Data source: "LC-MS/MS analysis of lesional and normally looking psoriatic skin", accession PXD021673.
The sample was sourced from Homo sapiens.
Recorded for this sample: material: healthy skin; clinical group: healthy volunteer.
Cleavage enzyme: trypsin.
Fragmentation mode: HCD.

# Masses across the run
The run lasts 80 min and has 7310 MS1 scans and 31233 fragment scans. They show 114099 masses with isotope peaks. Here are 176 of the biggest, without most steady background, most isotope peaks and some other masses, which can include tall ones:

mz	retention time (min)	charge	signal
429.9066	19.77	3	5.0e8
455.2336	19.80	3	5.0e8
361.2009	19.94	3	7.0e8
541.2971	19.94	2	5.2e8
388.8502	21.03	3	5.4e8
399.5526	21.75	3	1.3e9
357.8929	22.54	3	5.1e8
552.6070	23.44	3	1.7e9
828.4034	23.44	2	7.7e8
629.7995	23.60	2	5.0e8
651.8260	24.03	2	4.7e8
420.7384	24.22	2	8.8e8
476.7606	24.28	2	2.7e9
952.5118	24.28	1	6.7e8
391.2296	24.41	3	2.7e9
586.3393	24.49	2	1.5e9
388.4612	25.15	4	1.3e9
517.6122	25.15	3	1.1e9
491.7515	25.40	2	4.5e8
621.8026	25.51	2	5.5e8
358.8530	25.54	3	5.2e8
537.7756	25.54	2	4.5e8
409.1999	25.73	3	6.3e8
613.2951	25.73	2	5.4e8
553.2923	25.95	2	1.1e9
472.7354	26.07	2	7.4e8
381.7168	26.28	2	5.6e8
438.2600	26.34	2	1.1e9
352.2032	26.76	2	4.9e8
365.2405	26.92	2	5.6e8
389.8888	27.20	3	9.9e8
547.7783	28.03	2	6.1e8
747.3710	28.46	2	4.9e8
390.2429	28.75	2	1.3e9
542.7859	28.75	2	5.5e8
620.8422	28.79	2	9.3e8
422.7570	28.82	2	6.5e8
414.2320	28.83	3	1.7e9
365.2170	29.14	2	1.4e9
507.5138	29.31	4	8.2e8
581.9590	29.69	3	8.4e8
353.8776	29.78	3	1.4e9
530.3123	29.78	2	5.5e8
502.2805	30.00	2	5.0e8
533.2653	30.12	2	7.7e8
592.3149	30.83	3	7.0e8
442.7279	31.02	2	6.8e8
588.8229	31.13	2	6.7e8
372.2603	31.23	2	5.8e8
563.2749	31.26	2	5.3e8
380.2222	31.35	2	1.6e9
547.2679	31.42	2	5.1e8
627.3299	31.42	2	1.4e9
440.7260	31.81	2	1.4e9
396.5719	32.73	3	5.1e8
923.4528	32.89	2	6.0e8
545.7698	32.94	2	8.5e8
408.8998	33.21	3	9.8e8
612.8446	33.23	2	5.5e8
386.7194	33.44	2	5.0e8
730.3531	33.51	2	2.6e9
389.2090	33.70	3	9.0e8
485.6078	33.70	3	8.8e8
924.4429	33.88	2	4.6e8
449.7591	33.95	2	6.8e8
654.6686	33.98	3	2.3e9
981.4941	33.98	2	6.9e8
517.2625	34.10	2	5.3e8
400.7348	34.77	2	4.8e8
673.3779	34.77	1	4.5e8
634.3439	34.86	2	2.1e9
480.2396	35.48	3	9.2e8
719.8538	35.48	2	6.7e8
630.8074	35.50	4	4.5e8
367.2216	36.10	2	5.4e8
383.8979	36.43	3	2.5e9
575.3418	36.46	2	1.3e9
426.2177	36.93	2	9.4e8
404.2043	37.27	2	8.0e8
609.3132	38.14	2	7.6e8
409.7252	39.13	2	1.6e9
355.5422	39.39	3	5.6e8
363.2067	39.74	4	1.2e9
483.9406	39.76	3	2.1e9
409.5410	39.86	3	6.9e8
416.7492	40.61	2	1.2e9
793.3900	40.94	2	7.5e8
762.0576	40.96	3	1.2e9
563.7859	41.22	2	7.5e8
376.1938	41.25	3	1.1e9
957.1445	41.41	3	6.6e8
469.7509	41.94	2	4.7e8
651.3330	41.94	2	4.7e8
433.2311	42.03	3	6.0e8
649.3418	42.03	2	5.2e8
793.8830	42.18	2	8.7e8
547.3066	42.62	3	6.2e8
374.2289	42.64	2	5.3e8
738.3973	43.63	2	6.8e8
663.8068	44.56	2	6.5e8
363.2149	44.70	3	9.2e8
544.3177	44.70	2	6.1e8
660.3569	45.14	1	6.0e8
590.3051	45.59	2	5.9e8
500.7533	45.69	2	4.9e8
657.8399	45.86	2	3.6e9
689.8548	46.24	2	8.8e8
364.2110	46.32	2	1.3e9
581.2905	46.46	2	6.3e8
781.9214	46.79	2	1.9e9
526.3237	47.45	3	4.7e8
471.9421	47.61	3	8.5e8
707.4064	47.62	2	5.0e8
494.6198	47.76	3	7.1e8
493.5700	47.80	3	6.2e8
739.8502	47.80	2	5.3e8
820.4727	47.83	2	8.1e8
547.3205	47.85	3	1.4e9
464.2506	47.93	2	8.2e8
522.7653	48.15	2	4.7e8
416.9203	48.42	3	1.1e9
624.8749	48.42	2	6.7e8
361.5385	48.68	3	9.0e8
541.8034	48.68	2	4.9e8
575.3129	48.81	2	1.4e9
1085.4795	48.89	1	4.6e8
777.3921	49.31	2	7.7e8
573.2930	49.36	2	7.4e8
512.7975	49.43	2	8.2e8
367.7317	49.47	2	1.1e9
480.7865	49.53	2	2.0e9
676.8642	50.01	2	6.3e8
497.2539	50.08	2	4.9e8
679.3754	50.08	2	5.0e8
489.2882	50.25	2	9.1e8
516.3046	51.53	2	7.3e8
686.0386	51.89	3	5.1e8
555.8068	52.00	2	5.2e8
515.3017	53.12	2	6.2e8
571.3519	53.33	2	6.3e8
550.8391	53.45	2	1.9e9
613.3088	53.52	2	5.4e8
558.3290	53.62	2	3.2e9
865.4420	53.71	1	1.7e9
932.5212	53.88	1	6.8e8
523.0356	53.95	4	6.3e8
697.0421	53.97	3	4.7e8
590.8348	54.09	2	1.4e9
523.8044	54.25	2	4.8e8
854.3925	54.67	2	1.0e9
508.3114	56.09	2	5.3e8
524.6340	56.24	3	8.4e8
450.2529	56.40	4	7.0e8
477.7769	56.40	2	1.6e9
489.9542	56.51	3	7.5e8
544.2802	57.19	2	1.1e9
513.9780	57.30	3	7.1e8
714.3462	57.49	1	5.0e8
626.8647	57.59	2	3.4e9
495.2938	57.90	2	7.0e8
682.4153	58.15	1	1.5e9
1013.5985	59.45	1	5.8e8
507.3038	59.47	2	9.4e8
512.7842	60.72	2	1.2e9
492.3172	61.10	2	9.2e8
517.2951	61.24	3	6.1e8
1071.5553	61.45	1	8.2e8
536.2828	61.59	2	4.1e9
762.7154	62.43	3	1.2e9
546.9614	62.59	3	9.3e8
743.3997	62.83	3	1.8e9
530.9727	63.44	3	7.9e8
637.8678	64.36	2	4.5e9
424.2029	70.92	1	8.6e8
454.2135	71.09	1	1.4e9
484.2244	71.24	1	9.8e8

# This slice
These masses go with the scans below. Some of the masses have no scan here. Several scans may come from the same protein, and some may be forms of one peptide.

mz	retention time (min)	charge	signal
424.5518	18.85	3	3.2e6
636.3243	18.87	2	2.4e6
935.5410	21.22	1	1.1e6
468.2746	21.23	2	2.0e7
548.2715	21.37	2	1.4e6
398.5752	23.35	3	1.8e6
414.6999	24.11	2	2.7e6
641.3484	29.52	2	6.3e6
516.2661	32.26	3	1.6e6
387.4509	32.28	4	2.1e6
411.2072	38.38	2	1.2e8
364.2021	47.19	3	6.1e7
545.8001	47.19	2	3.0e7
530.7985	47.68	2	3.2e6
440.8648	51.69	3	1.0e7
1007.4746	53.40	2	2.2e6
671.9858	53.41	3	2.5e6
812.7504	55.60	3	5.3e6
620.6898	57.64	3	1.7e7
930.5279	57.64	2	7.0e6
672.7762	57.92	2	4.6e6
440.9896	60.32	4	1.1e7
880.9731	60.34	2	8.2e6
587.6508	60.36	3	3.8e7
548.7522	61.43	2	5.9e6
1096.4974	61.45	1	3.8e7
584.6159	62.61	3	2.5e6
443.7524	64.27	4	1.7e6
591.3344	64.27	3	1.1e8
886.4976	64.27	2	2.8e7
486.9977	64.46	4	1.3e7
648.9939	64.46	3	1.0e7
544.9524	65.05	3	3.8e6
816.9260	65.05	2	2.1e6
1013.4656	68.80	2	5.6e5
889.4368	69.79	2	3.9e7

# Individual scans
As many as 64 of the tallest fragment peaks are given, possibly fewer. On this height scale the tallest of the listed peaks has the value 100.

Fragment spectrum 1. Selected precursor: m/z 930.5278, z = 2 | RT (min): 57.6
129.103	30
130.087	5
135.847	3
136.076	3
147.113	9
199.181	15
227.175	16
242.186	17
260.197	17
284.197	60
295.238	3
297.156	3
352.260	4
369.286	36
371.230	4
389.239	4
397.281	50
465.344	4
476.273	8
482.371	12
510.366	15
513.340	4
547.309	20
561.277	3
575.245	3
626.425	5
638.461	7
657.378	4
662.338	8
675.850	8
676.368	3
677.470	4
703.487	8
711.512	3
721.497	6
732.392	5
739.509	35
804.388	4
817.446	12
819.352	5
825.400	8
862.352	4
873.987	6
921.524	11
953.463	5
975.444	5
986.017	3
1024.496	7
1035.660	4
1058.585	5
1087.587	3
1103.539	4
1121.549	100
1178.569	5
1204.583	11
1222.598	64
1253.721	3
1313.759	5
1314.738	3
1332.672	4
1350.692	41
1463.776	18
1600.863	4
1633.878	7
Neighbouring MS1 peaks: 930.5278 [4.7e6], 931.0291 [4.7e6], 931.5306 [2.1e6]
Identified fragments: [(147.11, "y1 +K"), (260.20, "y2 +L"), (389.24, "y3 +E"), (476.27, "y4 +S"), (547.31, "y5 +A"), (662.34, "y6 +D"), (825.40, "y7 +Y"), (953.46, "y8 +Q"), (1024.50, "y9 +A"), (1121.55, "y10 +P"), (561.28, "y10^2+"), (1222.60, "y11 +T"), (1350.69, "y12 +K"), (675.85, "y12^2+"), (1463.78, "y13 +L"), (732.39, "y13^2+"), (1633.88, "y15 +GL"), (817.45, "y15^2+"), (873.99, "y16^2+ +L"), (227.18, "b2 +IL"), (284.20, "b3 +G"), (397.28, "b4 +L"), (510.37, "b5 +L"), (638.46, "b6 +K"), (739.51, "b7 +T"), (1035.66, "b10 +PAQ"), (1313.76, "b12 +YD"), (657.38, "b12^2+"), (1600.86, "b15 +ASE"), (129.10, "y1-H2O"), (130.09, "y1-NH3"), (242.19, "y2-H2O"), (371.23, "y3-H2O"), (1103.54, "y10-H2O"), (1204.58, "y11-H2O"), (1332.67, "y12-H2O"), (721.50, "b7-H2O"), (199.18, "a2"), (369.29, "a4"), (482.37, "a5"), (711.51, "a7"), (921.52, "p-H2O^2+"), (297.16, "int. PAQ"), (575.25, "int. PAQYD"), (136.08, "immonium Y")]
Peptide: ILGLLKTPAQYDASELK - near certain, 99%

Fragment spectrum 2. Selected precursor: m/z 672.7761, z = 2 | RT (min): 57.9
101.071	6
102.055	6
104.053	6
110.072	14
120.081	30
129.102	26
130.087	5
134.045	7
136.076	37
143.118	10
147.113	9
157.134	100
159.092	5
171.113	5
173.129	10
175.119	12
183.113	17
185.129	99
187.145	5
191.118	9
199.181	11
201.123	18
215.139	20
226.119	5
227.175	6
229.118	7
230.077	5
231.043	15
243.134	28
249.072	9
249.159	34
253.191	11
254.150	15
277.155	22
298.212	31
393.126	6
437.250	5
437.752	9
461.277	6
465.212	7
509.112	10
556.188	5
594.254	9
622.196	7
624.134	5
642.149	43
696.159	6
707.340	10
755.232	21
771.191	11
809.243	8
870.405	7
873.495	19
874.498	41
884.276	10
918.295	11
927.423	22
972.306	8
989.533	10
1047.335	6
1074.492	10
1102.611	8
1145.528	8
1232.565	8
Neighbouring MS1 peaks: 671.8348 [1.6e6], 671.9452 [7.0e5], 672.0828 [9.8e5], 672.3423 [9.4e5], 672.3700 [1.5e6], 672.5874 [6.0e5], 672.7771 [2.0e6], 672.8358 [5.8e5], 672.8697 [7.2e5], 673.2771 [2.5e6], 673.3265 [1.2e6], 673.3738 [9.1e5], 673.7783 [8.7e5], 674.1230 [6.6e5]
Identified fragments: [(134.05, "y1 +D"), (249.07, "y2 +D"), (771.19, "y5 +C[+305.0682]GG"), (884.28, "y6 +L"), (1047.34, "y7 +Y"), (185.13, "b2 +AL"), (298.21, "b3 +L"), (461.28, "b4 +Y"), (157.13, "a2"), (230.08, "int. GGD"), (136.08, "immonium Y")]
Peptide: ALLYLC[+305.0682]GGDD - likely, 80%

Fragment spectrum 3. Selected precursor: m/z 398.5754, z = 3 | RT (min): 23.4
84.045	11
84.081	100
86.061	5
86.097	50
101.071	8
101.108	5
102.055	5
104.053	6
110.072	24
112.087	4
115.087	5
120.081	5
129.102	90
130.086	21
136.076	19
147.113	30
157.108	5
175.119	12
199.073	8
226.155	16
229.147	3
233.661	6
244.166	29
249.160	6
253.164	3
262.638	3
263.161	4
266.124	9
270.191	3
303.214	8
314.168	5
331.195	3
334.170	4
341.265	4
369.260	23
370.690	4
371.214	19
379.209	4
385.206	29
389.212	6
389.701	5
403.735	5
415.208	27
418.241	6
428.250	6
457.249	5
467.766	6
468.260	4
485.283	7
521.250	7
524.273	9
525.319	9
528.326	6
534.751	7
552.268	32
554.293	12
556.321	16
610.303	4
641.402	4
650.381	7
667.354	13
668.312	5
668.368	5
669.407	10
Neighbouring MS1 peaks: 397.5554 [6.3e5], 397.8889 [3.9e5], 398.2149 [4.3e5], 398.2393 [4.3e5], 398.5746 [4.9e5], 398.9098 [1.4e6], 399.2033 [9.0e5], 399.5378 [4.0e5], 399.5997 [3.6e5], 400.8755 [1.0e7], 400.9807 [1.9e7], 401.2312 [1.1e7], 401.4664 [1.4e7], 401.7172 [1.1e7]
Identified fragments: [(147.11, "y1 +K"), (525.32, "y4 +HQL"), (263.16, "y4^2+"), (270.19, "b2 +IR"), (485.28, "b4 +SQ"), (556.32, "b5 +A"), (669.41, "b6 +I"), (403.74, "b7^2+ +H"), (467.77, "b8^2+ +Q"), (129.10, "y1-H2O"), (130.09, "y1-NH3"), (253.16, "b2-NH3"), (468.26, "b4-NH3"), (528.33, "a5"), (379.21, "int. IHQ"), (84.05, "immonium Q-NH3"), (84.08, "immonium K-NH3"), (86.10, "immonium L/I"), (101.07, "immonium Q"), (101.11, "immonium K"), (110.07, "immonium H"), (112.09, "immonium R-NH3")]
Peptide: IRSQAIHQLK - near certain, 99%

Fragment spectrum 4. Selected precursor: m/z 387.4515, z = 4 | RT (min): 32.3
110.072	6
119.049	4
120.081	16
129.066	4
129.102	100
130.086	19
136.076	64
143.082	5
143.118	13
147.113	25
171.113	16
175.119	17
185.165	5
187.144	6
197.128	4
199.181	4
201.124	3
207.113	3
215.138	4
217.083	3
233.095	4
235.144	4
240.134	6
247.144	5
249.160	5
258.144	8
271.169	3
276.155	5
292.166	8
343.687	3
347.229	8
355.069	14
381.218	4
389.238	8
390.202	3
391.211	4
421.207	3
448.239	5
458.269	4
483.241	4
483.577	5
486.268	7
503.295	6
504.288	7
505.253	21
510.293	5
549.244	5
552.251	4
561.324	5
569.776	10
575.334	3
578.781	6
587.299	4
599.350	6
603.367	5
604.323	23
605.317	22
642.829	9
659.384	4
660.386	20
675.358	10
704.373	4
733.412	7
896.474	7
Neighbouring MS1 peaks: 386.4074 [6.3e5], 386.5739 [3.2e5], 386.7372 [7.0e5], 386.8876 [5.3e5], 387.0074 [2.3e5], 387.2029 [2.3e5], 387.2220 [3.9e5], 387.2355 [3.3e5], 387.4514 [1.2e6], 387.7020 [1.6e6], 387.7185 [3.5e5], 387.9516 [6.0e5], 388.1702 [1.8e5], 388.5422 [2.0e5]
Identified fragments: [(147.11, "y1 +K"), (276.16, "y2 +E"), (389.24, "y3 +L"), (605.32, "y5 +TD"), (733.41, "y6 +K"), (896.47, "y7 +Y"), (578.78, "y9^2+ +EM"), (642.83, "y10^2+ +K"), (483.24, "y11^3+ +Y"), (129.10, "y1-H2O"), (130.09, "y1-NH3"), (258.14, "y2-H2O"), (587.30, "y5-H2O"), (505.25, "y8-H2O^2+"), (569.78, "y9-H2O^2+"), (235.14, "a2"), (421.21, "int. YKE"), (552.25, "int. YKEM"), (136.08, "immonium Y"), (483.58, "y11^3+ iso1")]
Peptide: VYKEMYKTDLEK - near certain, 99%

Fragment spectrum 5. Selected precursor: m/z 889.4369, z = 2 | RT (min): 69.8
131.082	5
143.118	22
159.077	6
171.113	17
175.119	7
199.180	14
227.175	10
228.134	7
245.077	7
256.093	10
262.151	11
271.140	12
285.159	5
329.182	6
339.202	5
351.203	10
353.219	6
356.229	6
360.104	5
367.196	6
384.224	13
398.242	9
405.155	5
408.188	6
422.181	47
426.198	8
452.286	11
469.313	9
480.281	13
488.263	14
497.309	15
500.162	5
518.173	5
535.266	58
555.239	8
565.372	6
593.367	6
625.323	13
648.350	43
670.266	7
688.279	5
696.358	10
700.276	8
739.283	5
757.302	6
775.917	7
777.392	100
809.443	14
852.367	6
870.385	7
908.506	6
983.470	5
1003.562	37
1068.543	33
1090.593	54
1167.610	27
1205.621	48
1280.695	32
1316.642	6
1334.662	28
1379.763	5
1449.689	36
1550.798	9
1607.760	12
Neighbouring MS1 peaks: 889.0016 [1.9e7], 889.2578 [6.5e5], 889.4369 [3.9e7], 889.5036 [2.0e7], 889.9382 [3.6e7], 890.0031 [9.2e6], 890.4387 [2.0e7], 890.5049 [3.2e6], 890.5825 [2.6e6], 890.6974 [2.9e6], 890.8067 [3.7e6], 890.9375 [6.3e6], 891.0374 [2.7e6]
Identified fragments: [(175.12, "y1 +R"), (262.15, "y2 +S"), (422.18, "y3 +C[+57.0215]"), (535.27, "y4 +I"), (648.35, "y5 +I"), (777.39, "y6 +E"), (1003.56, "y8 +LI"), (1090.59, "y9 +S"), (1205.62, "y10 +D"), (1334.66, "y11 +E"), (1449.69, "y12 +D"), (1607.76, "y14 +GT"), (171.11, "b2 +GL"), (228.13, "b3 +G"), (329.18, "b4 +T"), (688.28, "b7 +DED"), (405.16, "y3-NH3"), (1316.64, "y11-H2O"), (426.20, "b5-H2O"), (555.24, "b6-H2O"), (670.27, "b7-H2O"), (757.30, "b8-H2O"), (870.39, "b9-H2O"), (983.47, "b10-H2O"), (143.12, "a2"), (131.08, "int. GT-CO"), (159.08, "int. GT"), (245.08, "int. DE"), (360.10, "int. DED")]
Peptide: GLGTDEDSLIEIIC[+57.0215]SR - near certain, 99%
Further peaks fit a co-eluting peptide: LLGNVLVC[+57.0215]VLAHHFGK [z=2] - b2 227.18, y3 351.20, b4 398.24, y4 488.26, b5 497.31, y5 625.32, y6 696.36, y7 809.44, y8 908.51, y9 1068.54, y10 1167.61, y11 1280.70, y12 1379.76

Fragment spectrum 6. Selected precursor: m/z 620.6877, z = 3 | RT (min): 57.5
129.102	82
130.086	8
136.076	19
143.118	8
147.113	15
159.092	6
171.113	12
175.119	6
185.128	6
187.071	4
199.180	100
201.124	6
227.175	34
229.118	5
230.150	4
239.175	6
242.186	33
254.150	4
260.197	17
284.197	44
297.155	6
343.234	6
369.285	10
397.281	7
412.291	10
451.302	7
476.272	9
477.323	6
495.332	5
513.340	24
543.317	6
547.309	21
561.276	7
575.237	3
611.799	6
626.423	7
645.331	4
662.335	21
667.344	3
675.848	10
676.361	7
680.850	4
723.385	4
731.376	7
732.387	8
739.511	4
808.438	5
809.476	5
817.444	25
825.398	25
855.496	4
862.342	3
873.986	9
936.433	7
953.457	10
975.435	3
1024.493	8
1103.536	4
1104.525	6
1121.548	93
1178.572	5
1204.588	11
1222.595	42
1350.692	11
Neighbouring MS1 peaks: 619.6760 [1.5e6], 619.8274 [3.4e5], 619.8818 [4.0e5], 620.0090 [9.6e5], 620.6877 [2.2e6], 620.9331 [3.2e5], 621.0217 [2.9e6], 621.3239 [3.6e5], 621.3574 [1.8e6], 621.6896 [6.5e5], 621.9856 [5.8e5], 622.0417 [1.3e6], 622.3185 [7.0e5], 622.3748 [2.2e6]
Same neutral mass as scan 1, in a different charge state and at about the same time. Recurring here: that scan's y10, y10^2+, y11, y12, y12^2+, y13^2+, y15^2+ and y16^2+.
Identified fragments: [(147.11, "y1 +K"), (260.20, "y2 +L"), (476.27, "y4 +SE"), (547.31, "y5 +A"), (662.34, "y6 +D"), (825.40, "y7 +Y"), (953.46, "y8 +Q"), (1024.49, "y9 +A"), (1121.55, "y10 +P"), (561.28, "y10^2+"), (1222.60, "y11 +T"), (611.80, "y11^2+"), (1350.69, "y12 +K"), (675.85, "y12^2+"), (732.39, "y13^2+ +L"), (817.44, "y15^2+ +GL"), (873.99, "y16^2+ +L"), (227.18, "b2 +IL"), (284.20, "b3 +G"), (397.28, "b4 +L"), (739.51, "b7 +LKT"), (129.10, "y1-H2O"), (130.09, "y1-NH3"), (242.19, "y2-H2O"), (936.43, "y8-NH3"), (1103.54, "y10-H2O"), (1104.53, "y10-NH3"), (1204.59, "y11-H2O"), (723.39, "y13-H2O^2+"), (808.44, "y15-H2O^2+"), (199.18, "a2"), (369.29, "a4"), (143.12, "int. LG-CO"), (171.11, "int. LG"), (187.07, "int. DA"), (230.15, "int. KT"), (297.16, "int. PAQ"), (343.23, "int. LKT"), (412.29, "int. GLLK"), (136.08, "immonium Y")]
Peptide: ILGLLKTPAQYDASELK - near certain, 99%

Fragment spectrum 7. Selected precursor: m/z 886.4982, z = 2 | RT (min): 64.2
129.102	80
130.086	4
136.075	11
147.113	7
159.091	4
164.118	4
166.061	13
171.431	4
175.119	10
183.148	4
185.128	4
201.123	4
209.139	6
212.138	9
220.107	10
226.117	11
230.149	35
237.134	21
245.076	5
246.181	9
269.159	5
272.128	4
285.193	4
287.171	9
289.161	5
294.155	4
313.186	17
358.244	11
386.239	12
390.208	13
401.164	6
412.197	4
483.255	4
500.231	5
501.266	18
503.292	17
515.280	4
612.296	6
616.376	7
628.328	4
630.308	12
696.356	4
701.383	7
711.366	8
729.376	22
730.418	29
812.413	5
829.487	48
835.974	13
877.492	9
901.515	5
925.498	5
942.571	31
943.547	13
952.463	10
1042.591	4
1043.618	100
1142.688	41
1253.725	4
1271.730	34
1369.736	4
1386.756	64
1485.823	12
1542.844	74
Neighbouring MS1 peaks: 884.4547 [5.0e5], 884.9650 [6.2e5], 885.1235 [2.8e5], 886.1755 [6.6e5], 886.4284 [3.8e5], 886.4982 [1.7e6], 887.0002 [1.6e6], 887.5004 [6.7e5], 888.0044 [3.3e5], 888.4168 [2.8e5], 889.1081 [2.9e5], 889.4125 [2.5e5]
Identified fragments: [(175.12, "y1 +R"), (289.16, "y2 +N"), (390.21, "y3 +T"), (503.29, "y4 +L"), (616.38, "y5 +I"), (730.42, "y6 +N"), (829.49, "y7 +V"), (942.57, "y8 +I"), (1043.62, "y9 +T"), (1142.69, "y10 +V"), (1271.73, "y11 +E"), (1386.76, "y12 +D"), (1485.82, "y13 +V"), (1542.84, "y14 +G"), (835.97, "y15^2+ +K"), (230.15, "b2 +TK"), (287.17, "b3 +G"), (386.24, "b4 +V"), (501.27, "b5 +D"), (630.31, "b6 +E"), (729.38, "b7 +V"), (1253.73, "y11-H2O"), (1369.74, "y12-NH3"), (212.14, "b2-H2O"), (269.16, "b3-H2O"), (483.26, "b5-H2O"), (612.30, "b6-H2O"), (711.37, "b7-H2O"), (812.41, "b8-H2O"), (925.50, "b9-H2O"), (358.24, "a4"), (701.38, "a7"), (877.49, "p-H2O^2+"), (201.12, "int. VT"), (245.08, "int. DE"), (285.19, "int. KGV"), (401.16, "int. GVDE")]
Peptide: TKGVDEVTIVNILTNR - near certain, 99%

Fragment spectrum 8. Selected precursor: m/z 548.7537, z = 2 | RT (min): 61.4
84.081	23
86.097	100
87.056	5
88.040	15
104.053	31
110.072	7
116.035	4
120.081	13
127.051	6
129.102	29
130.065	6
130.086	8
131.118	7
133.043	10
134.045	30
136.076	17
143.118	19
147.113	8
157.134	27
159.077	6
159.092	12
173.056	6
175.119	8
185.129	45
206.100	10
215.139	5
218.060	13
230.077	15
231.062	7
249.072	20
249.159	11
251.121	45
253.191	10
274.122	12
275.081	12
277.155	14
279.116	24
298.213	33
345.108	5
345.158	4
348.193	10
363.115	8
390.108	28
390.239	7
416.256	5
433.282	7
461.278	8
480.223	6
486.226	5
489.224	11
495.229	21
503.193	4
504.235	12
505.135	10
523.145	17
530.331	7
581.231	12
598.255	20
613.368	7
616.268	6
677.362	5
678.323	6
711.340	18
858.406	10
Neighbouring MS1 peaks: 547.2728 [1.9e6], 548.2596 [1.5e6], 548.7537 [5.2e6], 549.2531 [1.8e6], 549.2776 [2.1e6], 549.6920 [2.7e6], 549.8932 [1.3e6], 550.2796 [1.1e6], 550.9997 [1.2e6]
Identified fragments: [(134.05, "y1 +D"), (249.07, "y2 +D"), (363.12, "y4 +GG"), (523.15, "y5 +C[+57.0215]"), (185.13, "b2 +AL"), (298.21, "b3 +L"), (461.28, "b4 +Y"), (116.04, "y1-H2O"), (231.06, "y2-H2O"), (345.11, "y4-H2O"), (505.14, "y5-H2O"), (157.13, "a2"), (433.28, "a4"), (230.08, "int. GGD"), (275.08, "int. C[+57.0215]GG"), (390.11, "int. C[+57.0215]GGD"), (390.24, "int. LLY"), (86.10, "immonium L/I"), (88.04, "immonium D"), (133.04, "immonium C(cam)"), (136.08, "immonium Y")]
Peptide: ALLYLC[+57.0215]GGDD - near certain, 99%

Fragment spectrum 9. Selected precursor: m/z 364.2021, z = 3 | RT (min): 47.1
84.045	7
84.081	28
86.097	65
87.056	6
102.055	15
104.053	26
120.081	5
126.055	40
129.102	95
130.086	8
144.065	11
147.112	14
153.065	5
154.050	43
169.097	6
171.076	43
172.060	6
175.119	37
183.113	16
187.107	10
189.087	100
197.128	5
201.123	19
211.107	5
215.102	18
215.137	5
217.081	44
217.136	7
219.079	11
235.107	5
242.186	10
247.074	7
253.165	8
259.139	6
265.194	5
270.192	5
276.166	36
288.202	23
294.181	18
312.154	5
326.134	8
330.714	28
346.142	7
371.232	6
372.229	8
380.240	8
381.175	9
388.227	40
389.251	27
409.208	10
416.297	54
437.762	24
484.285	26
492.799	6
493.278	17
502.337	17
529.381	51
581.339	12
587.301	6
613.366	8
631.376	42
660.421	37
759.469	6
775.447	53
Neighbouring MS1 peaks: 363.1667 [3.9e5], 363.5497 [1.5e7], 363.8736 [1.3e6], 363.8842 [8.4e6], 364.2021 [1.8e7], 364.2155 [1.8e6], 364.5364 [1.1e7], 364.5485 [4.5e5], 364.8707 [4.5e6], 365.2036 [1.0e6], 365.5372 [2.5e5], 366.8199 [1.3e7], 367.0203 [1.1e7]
Identified fragments: [(175.12, "y1 +R"), (288.20, "y2 +I"), (416.30, "y3 +K"), (529.38, "y4 +L"), (265.19, "y4^2+"), (660.42, "y5 +M"), (330.71, "y5^2+"), (775.45, "y6 +D"), (388.23, "y6^2+"), (437.76, "y7^2+ +V"), (217.08, "b2 +SE"), (270.19, "y2-H2O"), (493.28, "y8-H2O^2+"), (189.09, "a2"), (187.11, "int. VD-CO"), (215.10, "int. VD"), (219.08, "int. DM-CO"), (242.19, "int. LK"), (247.07, "int. DM"), (346.14, "int. VDM"), (84.05, "immonium E-H2O"), (84.08, "immonium K-NH3"), (86.10, "immonium L/I"), (102.06, "immonium E"), (104.05, "immonium M")]
Peptide: SEVDMLKIR - near certain, 99%

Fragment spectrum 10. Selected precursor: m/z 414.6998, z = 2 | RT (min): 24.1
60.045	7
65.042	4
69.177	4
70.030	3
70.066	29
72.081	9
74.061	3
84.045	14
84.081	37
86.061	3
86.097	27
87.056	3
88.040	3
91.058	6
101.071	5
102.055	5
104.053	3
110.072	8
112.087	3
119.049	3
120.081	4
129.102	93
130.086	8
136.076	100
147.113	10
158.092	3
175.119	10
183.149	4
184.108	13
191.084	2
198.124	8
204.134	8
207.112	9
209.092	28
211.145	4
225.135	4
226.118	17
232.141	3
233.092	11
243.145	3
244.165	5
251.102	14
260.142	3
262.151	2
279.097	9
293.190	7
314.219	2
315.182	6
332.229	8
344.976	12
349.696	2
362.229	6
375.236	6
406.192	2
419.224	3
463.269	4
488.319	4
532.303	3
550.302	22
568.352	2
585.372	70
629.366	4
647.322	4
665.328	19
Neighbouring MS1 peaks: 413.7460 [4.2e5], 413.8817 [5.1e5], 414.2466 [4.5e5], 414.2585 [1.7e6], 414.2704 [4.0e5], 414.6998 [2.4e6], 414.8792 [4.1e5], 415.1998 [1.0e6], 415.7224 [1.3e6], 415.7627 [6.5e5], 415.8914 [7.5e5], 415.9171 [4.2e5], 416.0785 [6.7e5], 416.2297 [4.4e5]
Identified fragments: [(147.11, "y1 +K"), (204.13, "y2 +G"), (332.23, "y3 +K"), (463.27, "y4 +M"), (232.14, "y4^2+"), (550.30, "y5 +S"), (665.33, "y6 +D"), (279.10, "b2 +YD"), (129.10, "y1-H2O"), (130.09, "y1-NH3"), (314.22, "y3-H2O"), (647.32, "y6-H2O"), (251.10, "a2"), (60.05, "immonium S"), (84.08, "immonium K-NH3"), (88.04, "immonium D"), (104.05, "immonium M"), (136.08, "immonium Y")]
Peptide: YDSMKGK - near certain, 99%

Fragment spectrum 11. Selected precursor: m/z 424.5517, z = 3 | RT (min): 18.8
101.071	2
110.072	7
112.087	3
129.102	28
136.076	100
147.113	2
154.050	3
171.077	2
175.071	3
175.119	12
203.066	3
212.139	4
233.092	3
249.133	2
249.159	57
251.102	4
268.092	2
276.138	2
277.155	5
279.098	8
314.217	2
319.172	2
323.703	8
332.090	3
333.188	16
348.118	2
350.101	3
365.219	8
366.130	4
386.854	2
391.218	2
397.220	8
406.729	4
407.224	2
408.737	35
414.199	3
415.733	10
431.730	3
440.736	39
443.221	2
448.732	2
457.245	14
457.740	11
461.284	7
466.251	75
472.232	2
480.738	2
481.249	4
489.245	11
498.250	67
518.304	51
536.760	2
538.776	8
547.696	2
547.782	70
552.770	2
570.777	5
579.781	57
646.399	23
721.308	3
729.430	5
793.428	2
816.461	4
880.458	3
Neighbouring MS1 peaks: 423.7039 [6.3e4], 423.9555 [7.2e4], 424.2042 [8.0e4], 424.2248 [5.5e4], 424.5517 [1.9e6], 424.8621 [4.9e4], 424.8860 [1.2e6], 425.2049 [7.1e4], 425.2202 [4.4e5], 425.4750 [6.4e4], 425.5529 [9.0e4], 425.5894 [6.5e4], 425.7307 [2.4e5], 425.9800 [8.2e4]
Identified fragments: [(175.12, "y1 +R"), (333.19, "y3 +GT"), (461.28, "y4 +K"), (518.30, "y5 +G"), (646.40, "y6 +K"), (323.70, "y6^2+"), (793.43, "y7 +M[+15.9949]"), (397.22, "y7^2+"), (880.46, "y8 +S"), (440.74, "y8^2+"), (498.25, "y9^2+ +D"), (579.78, "y10^2+ +Y"), (386.85, "y10^3+"), (277.16, "b2 +LY"), (729.43, "y7-CH4SO"), (365.22, "y7-CH4SO^2+"), (408.74, "y8-CH4SO^2+"), (431.73, "y8-H2O^2+"), (466.25, "y9-CH4SO^2+"), (489.25, "y9-H2O^2+"), (547.78, "y10-CH4SO^2+"), (570.78, "y10-H2O^2+"), (249.16, "a2"), (175.07, "int. DS-CO"), (203.07, "int. DS"), (251.10, "int. YD-CO"), (276.14, "int. M[+15.9949]K"), (279.10, "int. YD"), (314.22, "int. KGK"), (332.09, "int. DSM[+15.9949]-H2O"), (348.12, "int. YDS-H2O"), (350.10, "int. DSM[+15.9949]"), (366.13, "int. YDS"), (112.09, "immonium R-NH3"), (136.08, "immonium Y")]
Peptide: LYDSM[+15.9949]KGKGTR - near certain, 99%

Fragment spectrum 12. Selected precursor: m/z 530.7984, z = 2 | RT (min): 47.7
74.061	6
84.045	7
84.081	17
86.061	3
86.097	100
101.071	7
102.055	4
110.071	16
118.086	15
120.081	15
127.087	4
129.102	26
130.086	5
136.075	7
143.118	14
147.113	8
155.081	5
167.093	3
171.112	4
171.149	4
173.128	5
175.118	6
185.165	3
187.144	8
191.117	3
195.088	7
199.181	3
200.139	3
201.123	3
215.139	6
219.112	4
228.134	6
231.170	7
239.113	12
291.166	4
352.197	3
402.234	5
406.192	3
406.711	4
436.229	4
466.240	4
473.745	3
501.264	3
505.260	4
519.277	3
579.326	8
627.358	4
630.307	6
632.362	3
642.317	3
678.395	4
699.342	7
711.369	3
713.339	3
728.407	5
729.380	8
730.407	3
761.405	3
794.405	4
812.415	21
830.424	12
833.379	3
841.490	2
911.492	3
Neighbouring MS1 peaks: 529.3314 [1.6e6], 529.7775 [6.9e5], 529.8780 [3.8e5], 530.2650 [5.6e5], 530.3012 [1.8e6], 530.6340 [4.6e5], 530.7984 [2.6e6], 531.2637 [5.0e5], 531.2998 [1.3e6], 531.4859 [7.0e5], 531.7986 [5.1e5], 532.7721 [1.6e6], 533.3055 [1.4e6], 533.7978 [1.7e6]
Relative to scan 7, the neutral mass is about 711.40 Da lighter. The peaks in common include that scan's b5, b6 and b7. Moved by the same mass: scan 7's y7 to 118.09 (y1 here), y8 to 231.17 (y2 here).
Identified fragments: [(118.09, "y1 +V"), (231.17, "y2 +I"), (501.26, "b5"), (630.31, "b6 +E"), (729.38, "b7 +V"), (830.42, "b8 +T"), (711.37, "b7-H2O"), (812.42, "b8-H2O"), (406.71, "b8-H2O^2+"), (74.06, "a1"), (84.05, "immonium E-H2O"), (84.08, "immonium K-NH3"), (86.10, "immonium L/I"), (102.06, "immonium E")]
Peptide: TKGVDEVTIV - near certain, 99%

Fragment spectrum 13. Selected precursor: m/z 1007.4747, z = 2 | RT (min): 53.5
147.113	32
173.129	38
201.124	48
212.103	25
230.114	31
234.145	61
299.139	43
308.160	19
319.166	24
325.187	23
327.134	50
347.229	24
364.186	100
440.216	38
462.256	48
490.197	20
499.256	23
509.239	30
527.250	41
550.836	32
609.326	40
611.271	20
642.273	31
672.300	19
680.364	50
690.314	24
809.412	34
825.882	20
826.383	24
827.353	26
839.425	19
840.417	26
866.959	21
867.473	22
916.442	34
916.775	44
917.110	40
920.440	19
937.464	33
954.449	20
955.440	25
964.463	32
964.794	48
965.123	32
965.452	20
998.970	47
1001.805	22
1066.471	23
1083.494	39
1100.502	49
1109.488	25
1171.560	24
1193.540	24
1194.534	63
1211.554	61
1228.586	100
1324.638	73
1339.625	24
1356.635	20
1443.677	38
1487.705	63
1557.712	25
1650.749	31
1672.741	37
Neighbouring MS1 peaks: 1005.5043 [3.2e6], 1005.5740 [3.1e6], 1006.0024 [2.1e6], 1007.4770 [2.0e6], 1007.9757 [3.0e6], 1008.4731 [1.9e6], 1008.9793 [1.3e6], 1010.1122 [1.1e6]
Identified fragments: [(147.11, "y1 +K"), (611.27, "y5"), (840.42, "y7 +TK"), (955.44, "y8 +D"), (1083.49, "y9 +Q"), (1211.55, "y10 +Q"), (1324.64, "y11 +I"), (1487.71, "y12 +Y"), (1650.75, "y13 +Y"), (825.88, "y13^2+"), (201.12, "b2 +SL"), (364.19, "b3 +Y"), (527.25, "b4 +Y"), (690.31, "b5 +Y"), (1066.47, "y9-NH3"), (1193.54, "y10-H2O"), (1194.53, "y10-NH3"), (509.24, "b4-H2O"), (672.30, "b5-H2O"), (1443.68, "b12-NH3"), (1557.71, "b13-H2O"), (173.13, "a2"), (499.26, "a4"), (998.97, "p-NH3^2+"), (299.14, "int. YY-CO"), (327.13, "int. YY"), (440.22, "int. LYY"), (490.20, "int. YYY"), (826.38, "y13^2+ iso1")]
Peptide: SLYYYIQQDTKGDYQ[+0.9840]K - very likely, 95%

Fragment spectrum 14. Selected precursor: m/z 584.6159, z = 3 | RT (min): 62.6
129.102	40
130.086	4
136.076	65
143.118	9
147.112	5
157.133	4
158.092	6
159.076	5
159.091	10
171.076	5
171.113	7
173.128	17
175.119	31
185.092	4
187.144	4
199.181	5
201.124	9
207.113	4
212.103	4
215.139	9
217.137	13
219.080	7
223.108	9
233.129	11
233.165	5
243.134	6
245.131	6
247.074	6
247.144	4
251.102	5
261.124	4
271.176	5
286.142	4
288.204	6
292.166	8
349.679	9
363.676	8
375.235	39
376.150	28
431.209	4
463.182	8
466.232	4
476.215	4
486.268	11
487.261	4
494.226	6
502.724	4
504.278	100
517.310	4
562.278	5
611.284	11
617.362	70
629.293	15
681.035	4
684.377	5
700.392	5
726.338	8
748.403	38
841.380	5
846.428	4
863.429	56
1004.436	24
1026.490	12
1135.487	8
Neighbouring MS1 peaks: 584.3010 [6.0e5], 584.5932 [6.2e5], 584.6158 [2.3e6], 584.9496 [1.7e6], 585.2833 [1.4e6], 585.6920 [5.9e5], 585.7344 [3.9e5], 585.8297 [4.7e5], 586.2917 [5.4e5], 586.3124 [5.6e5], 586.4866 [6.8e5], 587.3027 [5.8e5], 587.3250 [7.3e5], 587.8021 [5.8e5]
Identified fragments: [(175.12, "y1 +R"), (288.20, "y2 +I"), (375.24, "y3 +S"), (504.28, "y4 +E"), (617.36, "y5 +L"), (748.40, "y6 +M"), (863.43, "y7 +D"), (1026.49, "y8 +Y"), (562.28, "y9^2+ +P"), (292.17, "b2 +YK"), (629.29, "b5 +SYS"), (363.68, "b6^2+ +P"), (1004.44, "b8 +YD"), (502.72, "b8^2+"), (1135.49, "b9 +M"), (158.09, "y1-NH3"), (271.18, "y2-NH3"), (486.27, "y4-H2O"), (611.28, "b5-H2O"), (173.13, "int. SI-CO"), (185.09, "int. SP"), (201.12, "int. SI"), (215.14, "int. LE-CO"), (217.14, "int. ML-CO"), (219.08, "int. DM-CO"), (223.11, "int. SY-CO"), (233.13, "int. PY-CO"), (243.13, "int. LE"), (245.13, "int. ML"), (247.07, "int. DM"), (251.10, "int. SY"), (261.12, "int. PY"), (376.15, "int. PYD"), (463.18, "int. SPYD"), (466.23, "int. KSYS"), (136.08, "immonium Y")]
Peptide: YKSYSPYDMLESIR - very likely, 95%

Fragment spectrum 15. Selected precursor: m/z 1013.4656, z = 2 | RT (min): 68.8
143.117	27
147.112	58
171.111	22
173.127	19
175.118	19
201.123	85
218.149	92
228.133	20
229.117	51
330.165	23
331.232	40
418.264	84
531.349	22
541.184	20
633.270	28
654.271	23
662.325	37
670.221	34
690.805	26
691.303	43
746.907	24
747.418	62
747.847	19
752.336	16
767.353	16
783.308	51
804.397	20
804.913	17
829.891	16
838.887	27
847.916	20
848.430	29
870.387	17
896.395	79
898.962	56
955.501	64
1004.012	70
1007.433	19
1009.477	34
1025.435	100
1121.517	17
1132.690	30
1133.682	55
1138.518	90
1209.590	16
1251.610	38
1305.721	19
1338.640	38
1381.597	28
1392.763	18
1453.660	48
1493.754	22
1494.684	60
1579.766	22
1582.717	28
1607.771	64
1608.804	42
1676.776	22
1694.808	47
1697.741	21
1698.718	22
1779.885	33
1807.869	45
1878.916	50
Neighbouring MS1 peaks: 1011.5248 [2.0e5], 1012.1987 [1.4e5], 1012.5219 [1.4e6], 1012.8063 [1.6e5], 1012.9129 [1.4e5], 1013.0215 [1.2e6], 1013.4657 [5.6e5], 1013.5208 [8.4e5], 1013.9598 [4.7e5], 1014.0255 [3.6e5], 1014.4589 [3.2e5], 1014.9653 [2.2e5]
Against scan 5, the neutral mass is about 248.06 Da heavier. Recurring here: that scan's b2, b3 and y1. Moved by the same mass: scan 5's y4 to 783.31, y5 to 896.40, y6 to 1025.44, y8 to 1251.61, y9 to 1338.64.
Identified fragments: [(175.12, "y1 +R"), (670.22, "y3 +C[+305.0682]S"), (783.31, "y4 +I"), (896.40, "y5 +I"), (1025.44, "y6 +E"), (1138.52, "y7 +I"), (1251.61, "y8 +L"), (1338.64, "y9 +S"), (1453.66, "y10 +D"), (1582.72, "y11 +E"), (1697.74, "y12 +D"), (171.11, "b2 +GL"), (228.13, "b3 +G"), (1007.43, "y6-H2O"), (870.39, "b9-H2O"), (143.12, "a2")]
Peptide: GLGTDEDSLIEIIC[+305.0682]SR - very likely, 90%

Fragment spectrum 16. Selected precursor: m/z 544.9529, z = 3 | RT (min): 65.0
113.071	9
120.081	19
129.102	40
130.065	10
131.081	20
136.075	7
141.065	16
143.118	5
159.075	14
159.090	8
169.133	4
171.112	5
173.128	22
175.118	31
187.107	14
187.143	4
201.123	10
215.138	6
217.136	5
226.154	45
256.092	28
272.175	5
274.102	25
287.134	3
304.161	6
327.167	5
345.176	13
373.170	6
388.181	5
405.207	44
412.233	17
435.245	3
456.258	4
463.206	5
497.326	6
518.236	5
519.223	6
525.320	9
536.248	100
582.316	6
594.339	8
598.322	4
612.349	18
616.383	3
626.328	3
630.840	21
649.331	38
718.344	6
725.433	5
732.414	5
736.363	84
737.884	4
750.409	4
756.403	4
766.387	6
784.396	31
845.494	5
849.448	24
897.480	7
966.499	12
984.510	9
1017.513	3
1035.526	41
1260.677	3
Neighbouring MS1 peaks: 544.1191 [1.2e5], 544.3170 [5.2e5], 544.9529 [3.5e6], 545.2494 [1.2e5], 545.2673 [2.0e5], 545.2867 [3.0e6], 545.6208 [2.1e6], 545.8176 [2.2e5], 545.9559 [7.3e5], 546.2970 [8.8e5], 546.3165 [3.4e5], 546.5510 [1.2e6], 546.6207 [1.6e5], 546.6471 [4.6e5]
Identified fragments: [(175.12, "y1 +R"), (304.16, "y2 +E"), (405.21, "y3 +T"), (536.25, "y4 +M"), (649.33, "y5 +I"), (736.36, "y6 +S"), (849.45, "y7 +I"), (1035.53, "y8 +W"), (582.32, "y9^2+ +K"), (1260.68, "y10 +P"), (630.84, "y10^2+"), (737.88, "y12^2+ +DV"), (159.08, "b2 +GT"), (274.10, "b3 +D"), (373.17, "b4 +V"), (598.32, "b6 +PK"), (784.40, "b7 +W"), (897.48, "b8 +I"), (984.51, "b9 +S"), (287.13, "y2-NH3"), (388.18, "y3-NH3"), (518.24, "y4-H2O"), (519.22, "y4-NH3"), (1017.51, "y8-H2O"), (141.07, "b2-H2O"), (256.09, "b3-H2O"), (766.39, "b7-H2O"), (966.50, "b9-H2O"), (131.08, "a2"), (345.18, "a4"), (756.40, "a7"), (173.13, "int. IS-CO"), (201.12, "int. IS"), (226.15, "int. PK"), (412.23, "int. PKW"), (525.32, "int. PKWI"), (612.35, "int. PKWIS"), (725.43, "int. PKWISI"), (159.09, "immonium W")]
Peptide: GTDVPKWISIMTER - near certain, 99%

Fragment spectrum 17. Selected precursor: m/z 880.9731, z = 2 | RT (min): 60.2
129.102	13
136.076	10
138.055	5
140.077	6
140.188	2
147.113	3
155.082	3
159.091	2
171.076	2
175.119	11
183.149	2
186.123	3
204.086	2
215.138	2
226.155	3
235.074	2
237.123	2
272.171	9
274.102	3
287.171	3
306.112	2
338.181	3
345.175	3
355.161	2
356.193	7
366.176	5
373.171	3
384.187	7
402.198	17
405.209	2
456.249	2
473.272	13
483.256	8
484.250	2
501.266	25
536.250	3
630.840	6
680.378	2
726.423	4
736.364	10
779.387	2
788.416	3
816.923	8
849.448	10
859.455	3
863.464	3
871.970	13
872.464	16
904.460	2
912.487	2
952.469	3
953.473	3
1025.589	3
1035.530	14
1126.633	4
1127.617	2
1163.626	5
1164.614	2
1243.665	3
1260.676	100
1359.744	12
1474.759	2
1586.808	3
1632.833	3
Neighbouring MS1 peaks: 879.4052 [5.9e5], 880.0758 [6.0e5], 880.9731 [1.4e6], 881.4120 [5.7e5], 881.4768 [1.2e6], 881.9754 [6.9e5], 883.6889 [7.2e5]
Relative to scan 16, the neutral mass is about 128.09 Da heavier. The peaks in common include scan 16's y1, y3, y4, y6, y7, y8, y10 and y10^2+. Moved by the same mass: scan 16's b2 to 287.17 (b3 here), b3 to 402.20 (b4 here), b4 to 501.27 (b5 here), b6 to 726.42 (b7 here), b7 to 912.49 (b8 here).
Identified fragments: [(175.12, "y1 +R"), (405.21, "y3 +TE"), (536.25, "y4 +M"), (736.36, "y6 +SI"), (849.45, "y7 +I"), (1035.53, "y8 +W"), (1163.63, "y9 +K"), (1260.68, "y10 +P"), (630.84, "y10^2+"), (1359.74, "y11 +V"), (680.38, "y11^2+"), (1474.76, "y12 +D"), (788.42, "y13^2+ +T"), (1632.83, "y14 +G"), (816.92, "y14^2+"), (186.12, "b2 +KG"), (287.17, "b3 +T"), (402.20, "b4 +D"), (501.27, "b5 +V"), (726.42, "b7 +PK"), (912.49, "b8 +W"), (1025.59, "b9 +I"), (1586.81, "b14"), (1243.67, "y10-NH3"), (384.19, "b4-H2O"), (483.26, "b5-H2O"), (473.27, "a5"), (871.97, "p-H2O^2+"), (872.46, "p-NH3^2+"), (226.16, "int. PK"), (274.10, "int. GTD"), (373.17, "int. GTDV"), (159.09, "immonium W")]
Peptide: KGTDVPKWISIMTER - near certain, 99%

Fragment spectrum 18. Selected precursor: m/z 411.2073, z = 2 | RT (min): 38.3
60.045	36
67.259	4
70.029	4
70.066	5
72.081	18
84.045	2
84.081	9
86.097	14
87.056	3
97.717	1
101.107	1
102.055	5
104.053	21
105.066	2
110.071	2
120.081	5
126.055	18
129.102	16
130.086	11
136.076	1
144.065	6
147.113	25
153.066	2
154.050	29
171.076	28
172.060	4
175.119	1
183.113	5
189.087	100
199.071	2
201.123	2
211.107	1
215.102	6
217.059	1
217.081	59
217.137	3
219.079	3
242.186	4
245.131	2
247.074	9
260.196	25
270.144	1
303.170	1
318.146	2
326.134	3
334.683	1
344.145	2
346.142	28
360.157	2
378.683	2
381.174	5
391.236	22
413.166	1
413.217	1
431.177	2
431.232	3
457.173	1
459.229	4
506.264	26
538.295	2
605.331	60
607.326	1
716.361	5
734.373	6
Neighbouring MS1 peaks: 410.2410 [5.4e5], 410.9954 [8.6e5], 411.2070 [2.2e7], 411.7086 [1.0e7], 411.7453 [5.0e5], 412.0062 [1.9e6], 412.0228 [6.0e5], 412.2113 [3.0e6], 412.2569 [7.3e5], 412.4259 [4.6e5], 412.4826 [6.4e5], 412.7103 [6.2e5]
Relative to scan 9, this peptide measures about 269.18 Da lighter. Recurring here: scan 9's b2. Moved by the same mass, divided by the ion's charge: that scan's y3 to 147.11 (y1 here), y4 to 260.20 (y2 here), y5 to 391.24 (y3 here), y6 to 506.26 (y4 here), y7^2+ to 303.17 (y5^2+ here).
Identified fragments: [(147.11, "y1 +K"), (260.20, "y2 +L"), (391.24, "y3 +M"), (506.26, "y4 +D"), (605.33, "y5 +V"), (303.17, "y5^2+"), (734.37, "y6 +E"), (217.08, "b2 +SE"), (431.18, "b4 +VD"), (129.10, "y1-H2O"), (130.09, "y1-NH3"), (242.19, "y2-H2O"), (716.36, "y6-H2O"), (199.07, "b2-H2O"), (413.17, "b4-H2O"), (60.05, "a1"), (189.09, "a2"), (215.10, "int. VD"), (217.14, "int. ML-CO"), (219.08, "int. DM-CO"), (245.13, "int. ML"), (247.07, "int. DM"), (326.13, "int. EVD-H2O"), (344.15, "int. EVD"), (346.14, "int. VDM"), (360.16, "int. DML"), (459.23, "int. VDML"), (72.08, "immonium V"), (84.05, "immonium E-H2O"), (84.08, "immonium K-NH3"), (86.10, "immonium L/I"), (101.11, "immonium K"), (102.06, "immonium E"), (104.05, "immonium M")]
Peptide: SEVDMLK - near certain, 99%

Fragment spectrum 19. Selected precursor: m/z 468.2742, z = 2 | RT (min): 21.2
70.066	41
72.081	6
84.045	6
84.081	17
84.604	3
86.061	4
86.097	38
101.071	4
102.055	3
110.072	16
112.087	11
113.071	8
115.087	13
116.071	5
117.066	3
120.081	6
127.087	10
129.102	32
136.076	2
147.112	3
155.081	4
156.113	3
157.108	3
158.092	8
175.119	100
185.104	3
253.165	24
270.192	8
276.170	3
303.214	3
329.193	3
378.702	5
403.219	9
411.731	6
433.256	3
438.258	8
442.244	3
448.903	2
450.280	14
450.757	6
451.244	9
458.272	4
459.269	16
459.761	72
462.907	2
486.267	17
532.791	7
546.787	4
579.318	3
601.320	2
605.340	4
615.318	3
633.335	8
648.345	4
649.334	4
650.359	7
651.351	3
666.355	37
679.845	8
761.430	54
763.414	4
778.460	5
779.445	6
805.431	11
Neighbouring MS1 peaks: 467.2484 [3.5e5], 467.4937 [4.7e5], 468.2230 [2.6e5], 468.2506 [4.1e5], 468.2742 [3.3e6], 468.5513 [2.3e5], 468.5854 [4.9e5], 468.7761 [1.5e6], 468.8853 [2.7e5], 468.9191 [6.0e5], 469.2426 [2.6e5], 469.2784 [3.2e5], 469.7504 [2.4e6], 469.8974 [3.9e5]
Identified fragments: [(175.12, "y1 +R"), (303.21, "y2 +K"), (450.28, "y3 +F"), (666.36, "y5 +SE"), (411.73, "y6^2+ +R"), (270.19, "b2 +IR"), (486.27, "b4 +SE"), (633.34, "b5 +F"), (761.43, "b6 +K"), (157.11, "y1-H2O"), (158.09, "y1-NH3"), (433.26, "y3-NH3"), (648.35, "y5-H2O"), (649.33, "y5-NH3"), (805.43, "y6-NH3"), (403.22, "y6-NH3^2+"), (253.17, "b2-NH3"), (458.27, "a4"), (605.34, "a5"), (459.27, "p-H2O^2+"), (459.76, "p-NH3^2+"), (276.17, "int. FK"), (84.05, "immonium E-H2O"), (84.08, "immonium K-NH3"), (86.10, "immonium L/I"), (102.06, "immonium E"), (112.09, "immonium R-NH3"), (120.08, "immonium F")]
Peptide: IRSEFKR - near certain, 99%

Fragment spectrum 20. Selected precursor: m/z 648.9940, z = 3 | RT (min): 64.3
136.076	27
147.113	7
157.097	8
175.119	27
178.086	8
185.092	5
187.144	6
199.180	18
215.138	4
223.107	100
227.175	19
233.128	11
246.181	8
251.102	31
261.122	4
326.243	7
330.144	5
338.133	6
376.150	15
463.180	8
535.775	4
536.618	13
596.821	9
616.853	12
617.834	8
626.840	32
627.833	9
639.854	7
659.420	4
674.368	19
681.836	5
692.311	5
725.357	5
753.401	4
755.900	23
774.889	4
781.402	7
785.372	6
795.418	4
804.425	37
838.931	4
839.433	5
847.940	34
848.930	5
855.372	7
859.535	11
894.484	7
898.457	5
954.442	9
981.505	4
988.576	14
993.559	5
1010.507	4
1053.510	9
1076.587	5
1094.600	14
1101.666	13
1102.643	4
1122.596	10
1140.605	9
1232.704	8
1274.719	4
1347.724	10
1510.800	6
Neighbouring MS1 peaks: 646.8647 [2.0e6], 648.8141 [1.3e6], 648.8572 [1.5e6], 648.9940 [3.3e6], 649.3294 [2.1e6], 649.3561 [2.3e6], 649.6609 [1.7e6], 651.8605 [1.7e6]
Identified fragments: [(147.11, "y1 +K"), (246.18, "y2 +V"), (659.42, "y5 +RKE"), (859.54, "y7 +SI"), (988.58, "y8 +E"), (1101.67, "y9 +L"), (1232.70, "y10 +M"), (616.85, "y10^2+"), (1347.72, "y11 +D"), (674.37, "y11^2+"), (1510.80, "y12 +Y"), (755.90, "y12^2+"), (804.43, "y13^2+ +P"), (536.62, "y13^3+"), (847.94, "y14^2+ +S"), (251.10, "b2 +SY"), (338.13, "b3 +S"), (795.42, "y13-H2O^2+"), (838.93, "y14-H2O^2+"), (839.43, "y14-NH3^2+"), (223.11, "a2"), (157.10, "int. SP-CO"), (185.09, "int. SP"), (233.13, "int. PY-CO"), (261.12, "int. PY"), (376.15, "int. PYD"), (463.18, "int. SPYD"), (136.08, "immonium Y")]
Peptide: SYSPYDMLESIRKEVK - near certain, 99%

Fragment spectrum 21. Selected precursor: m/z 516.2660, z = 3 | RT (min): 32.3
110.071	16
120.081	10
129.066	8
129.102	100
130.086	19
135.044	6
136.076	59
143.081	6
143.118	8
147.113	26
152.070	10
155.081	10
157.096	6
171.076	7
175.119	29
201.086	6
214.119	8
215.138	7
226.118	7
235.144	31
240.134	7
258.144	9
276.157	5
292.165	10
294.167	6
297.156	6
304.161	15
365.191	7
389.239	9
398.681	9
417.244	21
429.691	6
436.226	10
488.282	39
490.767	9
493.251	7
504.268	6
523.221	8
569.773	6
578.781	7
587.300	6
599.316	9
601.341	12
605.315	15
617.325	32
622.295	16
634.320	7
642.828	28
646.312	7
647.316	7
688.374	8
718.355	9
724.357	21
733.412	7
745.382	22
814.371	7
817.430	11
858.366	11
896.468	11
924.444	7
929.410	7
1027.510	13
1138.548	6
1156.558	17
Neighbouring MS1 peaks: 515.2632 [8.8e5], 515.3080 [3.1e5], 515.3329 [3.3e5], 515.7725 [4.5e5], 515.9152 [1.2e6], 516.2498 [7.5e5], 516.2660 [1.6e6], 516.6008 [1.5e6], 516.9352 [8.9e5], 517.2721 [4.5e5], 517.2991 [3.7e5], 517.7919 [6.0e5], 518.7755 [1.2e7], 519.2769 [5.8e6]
Same neutral mass as scan 4, at another charge and at about the same time. Shared peaks include scan 4's y1, y2, y3, y5, y6, y7, y9^2+ and y10^2+.
Identified fragments: [(147.11, "y1 +K"), (276.16, "y2 +E"), (389.24, "y3 +L"), (504.27, "y4 +D"), (605.32, "y5 +T"), (733.41, "y6 +K"), (896.47, "y7 +Y"), (1027.51, "y8 +M"), (1156.56, "y9 +E"), (578.78, "y9^2+"), (642.83, "y10^2+ +K"), (724.36, "y11^2+ +Y"), (814.37, "b6"), (129.10, "y1-H2O"), (130.09, "y1-NH3"), (258.14, "y2-H2O"), (587.30, "y5-H2O"), (1138.55, "y9-H2O"), (569.77, "y9-H2O^2+"), (634.32, "y10-NH3^2+"), (398.68, "b6-H2O^2+"), (235.14, "a2"), (136.08, "immonium Y")]
Peptide: VYKEMYKTDLEK - near certain, 99%

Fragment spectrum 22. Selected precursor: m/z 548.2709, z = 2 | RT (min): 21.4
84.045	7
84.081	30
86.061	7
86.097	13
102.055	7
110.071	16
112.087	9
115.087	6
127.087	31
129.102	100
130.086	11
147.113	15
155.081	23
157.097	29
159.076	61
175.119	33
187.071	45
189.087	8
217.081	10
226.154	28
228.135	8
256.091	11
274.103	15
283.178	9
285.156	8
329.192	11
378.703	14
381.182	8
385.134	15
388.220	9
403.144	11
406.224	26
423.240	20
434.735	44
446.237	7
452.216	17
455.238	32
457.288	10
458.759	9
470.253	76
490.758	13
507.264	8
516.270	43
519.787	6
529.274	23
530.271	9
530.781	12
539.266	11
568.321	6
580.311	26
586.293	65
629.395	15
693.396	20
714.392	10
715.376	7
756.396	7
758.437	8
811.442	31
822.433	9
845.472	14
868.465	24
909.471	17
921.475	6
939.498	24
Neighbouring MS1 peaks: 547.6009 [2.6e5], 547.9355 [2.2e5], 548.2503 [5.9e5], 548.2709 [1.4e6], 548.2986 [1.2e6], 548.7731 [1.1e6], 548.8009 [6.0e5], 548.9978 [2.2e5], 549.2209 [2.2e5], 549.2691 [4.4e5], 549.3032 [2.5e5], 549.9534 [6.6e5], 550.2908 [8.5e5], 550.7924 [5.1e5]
Identified fragments: [(147.11, "y1 +K"), (381.18, "y3 +SM[+15.9949]"), (452.22, "y4 +A"), (580.31, "y5 +K"), (693.40, "y6 +L"), (822.43, "y7 +E"), (909.47, "y8 +S"), (455.24, "y8^2+"), (490.76, "y9^2+ +A"), (187.07, "b2 +DA"), (274.10, "b3 +S"), (403.14, "b4 +E"), (129.10, "y1-H2O"), (130.09, "y1-NH3"), (388.22, "y4-CH4SO"), (629.40, "y6-CH4SO"), (758.44, "y7-CH4SO"), (845.47, "y8-CH4SO"), (423.24, "y8-CH4SO^2+"), (446.24, "y8-H2O^2+"), (458.76, "y9-CH4SO^2+"), (256.09, "b3-H2O"), (385.13, "b4-H2O"), (159.08, "a2"), (516.27, "p-CH4SO^2+"), (539.27, "p-H2O^2+"), (84.05, "immonium E-H2O"), (84.08, "immonium K-NH3"), (86.10, "immonium L/I"), (102.06, "immonium E")]
Peptide: DASELKASM[+15.9949]K - near certain, 99%

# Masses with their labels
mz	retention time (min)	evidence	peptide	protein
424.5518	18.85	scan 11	LYDSM[+15.9949]KGKGTR	ANXA2 (or a close relative)
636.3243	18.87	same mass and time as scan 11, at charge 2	LYDSM[+15.9949]KGKGTR	ANXA2 (or a close relative)
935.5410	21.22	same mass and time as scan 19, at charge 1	IRSEFKR	ANXA2 (or a close relative)
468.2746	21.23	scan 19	IRSEFKR	ANXA2 (or a close relative)
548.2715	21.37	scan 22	DASELKASM[+15.9949]K	ANXA2 (or a close relative)
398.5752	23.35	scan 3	IRSQAIHQLK	KARS1
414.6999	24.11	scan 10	YDSMKGK	ANXA2 (or a close relative)
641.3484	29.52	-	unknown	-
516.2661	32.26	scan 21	VYKEMYKTDLEK	ANXA2 (or a close relative)
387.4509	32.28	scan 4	VYKEMYKTDLEK	ANXA2 (or a close relative)
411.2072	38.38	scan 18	SEVDMLK	ANXA2 (or a close relative)
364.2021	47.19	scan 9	SEVDMLKIR	ANXA2 (or a close relative)
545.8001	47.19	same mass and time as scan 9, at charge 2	SEVDMLKIR	ANXA2 (or a close relative)
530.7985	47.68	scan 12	TKGVDEVTIV	ANXA2 (or a close relative)
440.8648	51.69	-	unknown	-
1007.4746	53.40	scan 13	SLYYYIQQDTKGDYQ[+0.9840]K	ANXA2 (or a close relative)
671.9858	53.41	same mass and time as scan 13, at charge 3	SLYYYIQQDTKGDYQ[+0.9840]K	ANXA2 (or a close relative)
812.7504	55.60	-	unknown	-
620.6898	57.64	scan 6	ILGLLKTPAQYDASELK	ANXA2 (or a close relative)
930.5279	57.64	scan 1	ILGLLKTPAQYDASELK	ANXA2 (or a close relative)
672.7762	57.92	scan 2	ALLYLC[+305.0682]GGDD (uncertain)	ANXA2 (or a close relative), if the peptide is right
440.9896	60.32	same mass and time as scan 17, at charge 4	KGTDVPKWISIMTER	ANXA2 (or a close relative)
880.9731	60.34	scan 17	KGTDVPKWISIMTER	ANXA2 (or a close relative)
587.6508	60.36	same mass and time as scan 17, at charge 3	KGTDVPKWISIMTER	ANXA2 (or a close relative)
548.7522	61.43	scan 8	ALLYLC[+57.0215]GGDD	ANXA2 (or a close relative)
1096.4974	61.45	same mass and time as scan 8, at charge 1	ALLYLC[+57.0215]GGDD	ANXA2 (or a close relative)
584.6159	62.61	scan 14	YKSYSPYDMLESIR	ANXA2 (or a close relative)
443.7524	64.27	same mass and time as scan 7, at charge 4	TKGVDEVTIVNILTNR	ANXA2
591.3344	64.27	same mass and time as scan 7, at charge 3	TKGVDEVTIVNILTNR	ANXA2
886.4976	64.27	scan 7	TKGVDEVTIVNILTNR	ANXA2
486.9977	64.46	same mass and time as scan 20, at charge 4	SYSPYDMLESIRKEVK	ANXA2 (or a close relative)
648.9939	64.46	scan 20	SYSPYDMLESIRKEVK	ANXA2 (or a close relative)
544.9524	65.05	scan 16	GTDVPKWISIMTER	ANXA2 (or a close relative)
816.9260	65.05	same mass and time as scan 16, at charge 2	GTDVPKWISIMTER	ANXA2 (or a close relative)
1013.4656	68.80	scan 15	GLGTDEDSLIEIIC[+305.0682]SR	ANXA2 (or a close relative)
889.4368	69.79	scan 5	GLGTDEDSLIEIIC[+57.0215]SR	ANXA2 (or a close relative)

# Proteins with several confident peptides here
- Scans 1, 4, 5, 6, 7, 8, 9, 10, 11, 12, 13, 14, 15, 16, 17, 18, 19, 20, 21 and 22: 17 peptides of Annexin A2 (ANXA2, P07355). These scans cover residues 48-63, 99-135, 146-157, 206-220, 232-249, 274-284, 296-309 and 314-339 of its 339 residues. 16 of the peptides could also come from a close relative. Scan 2 may belong here too.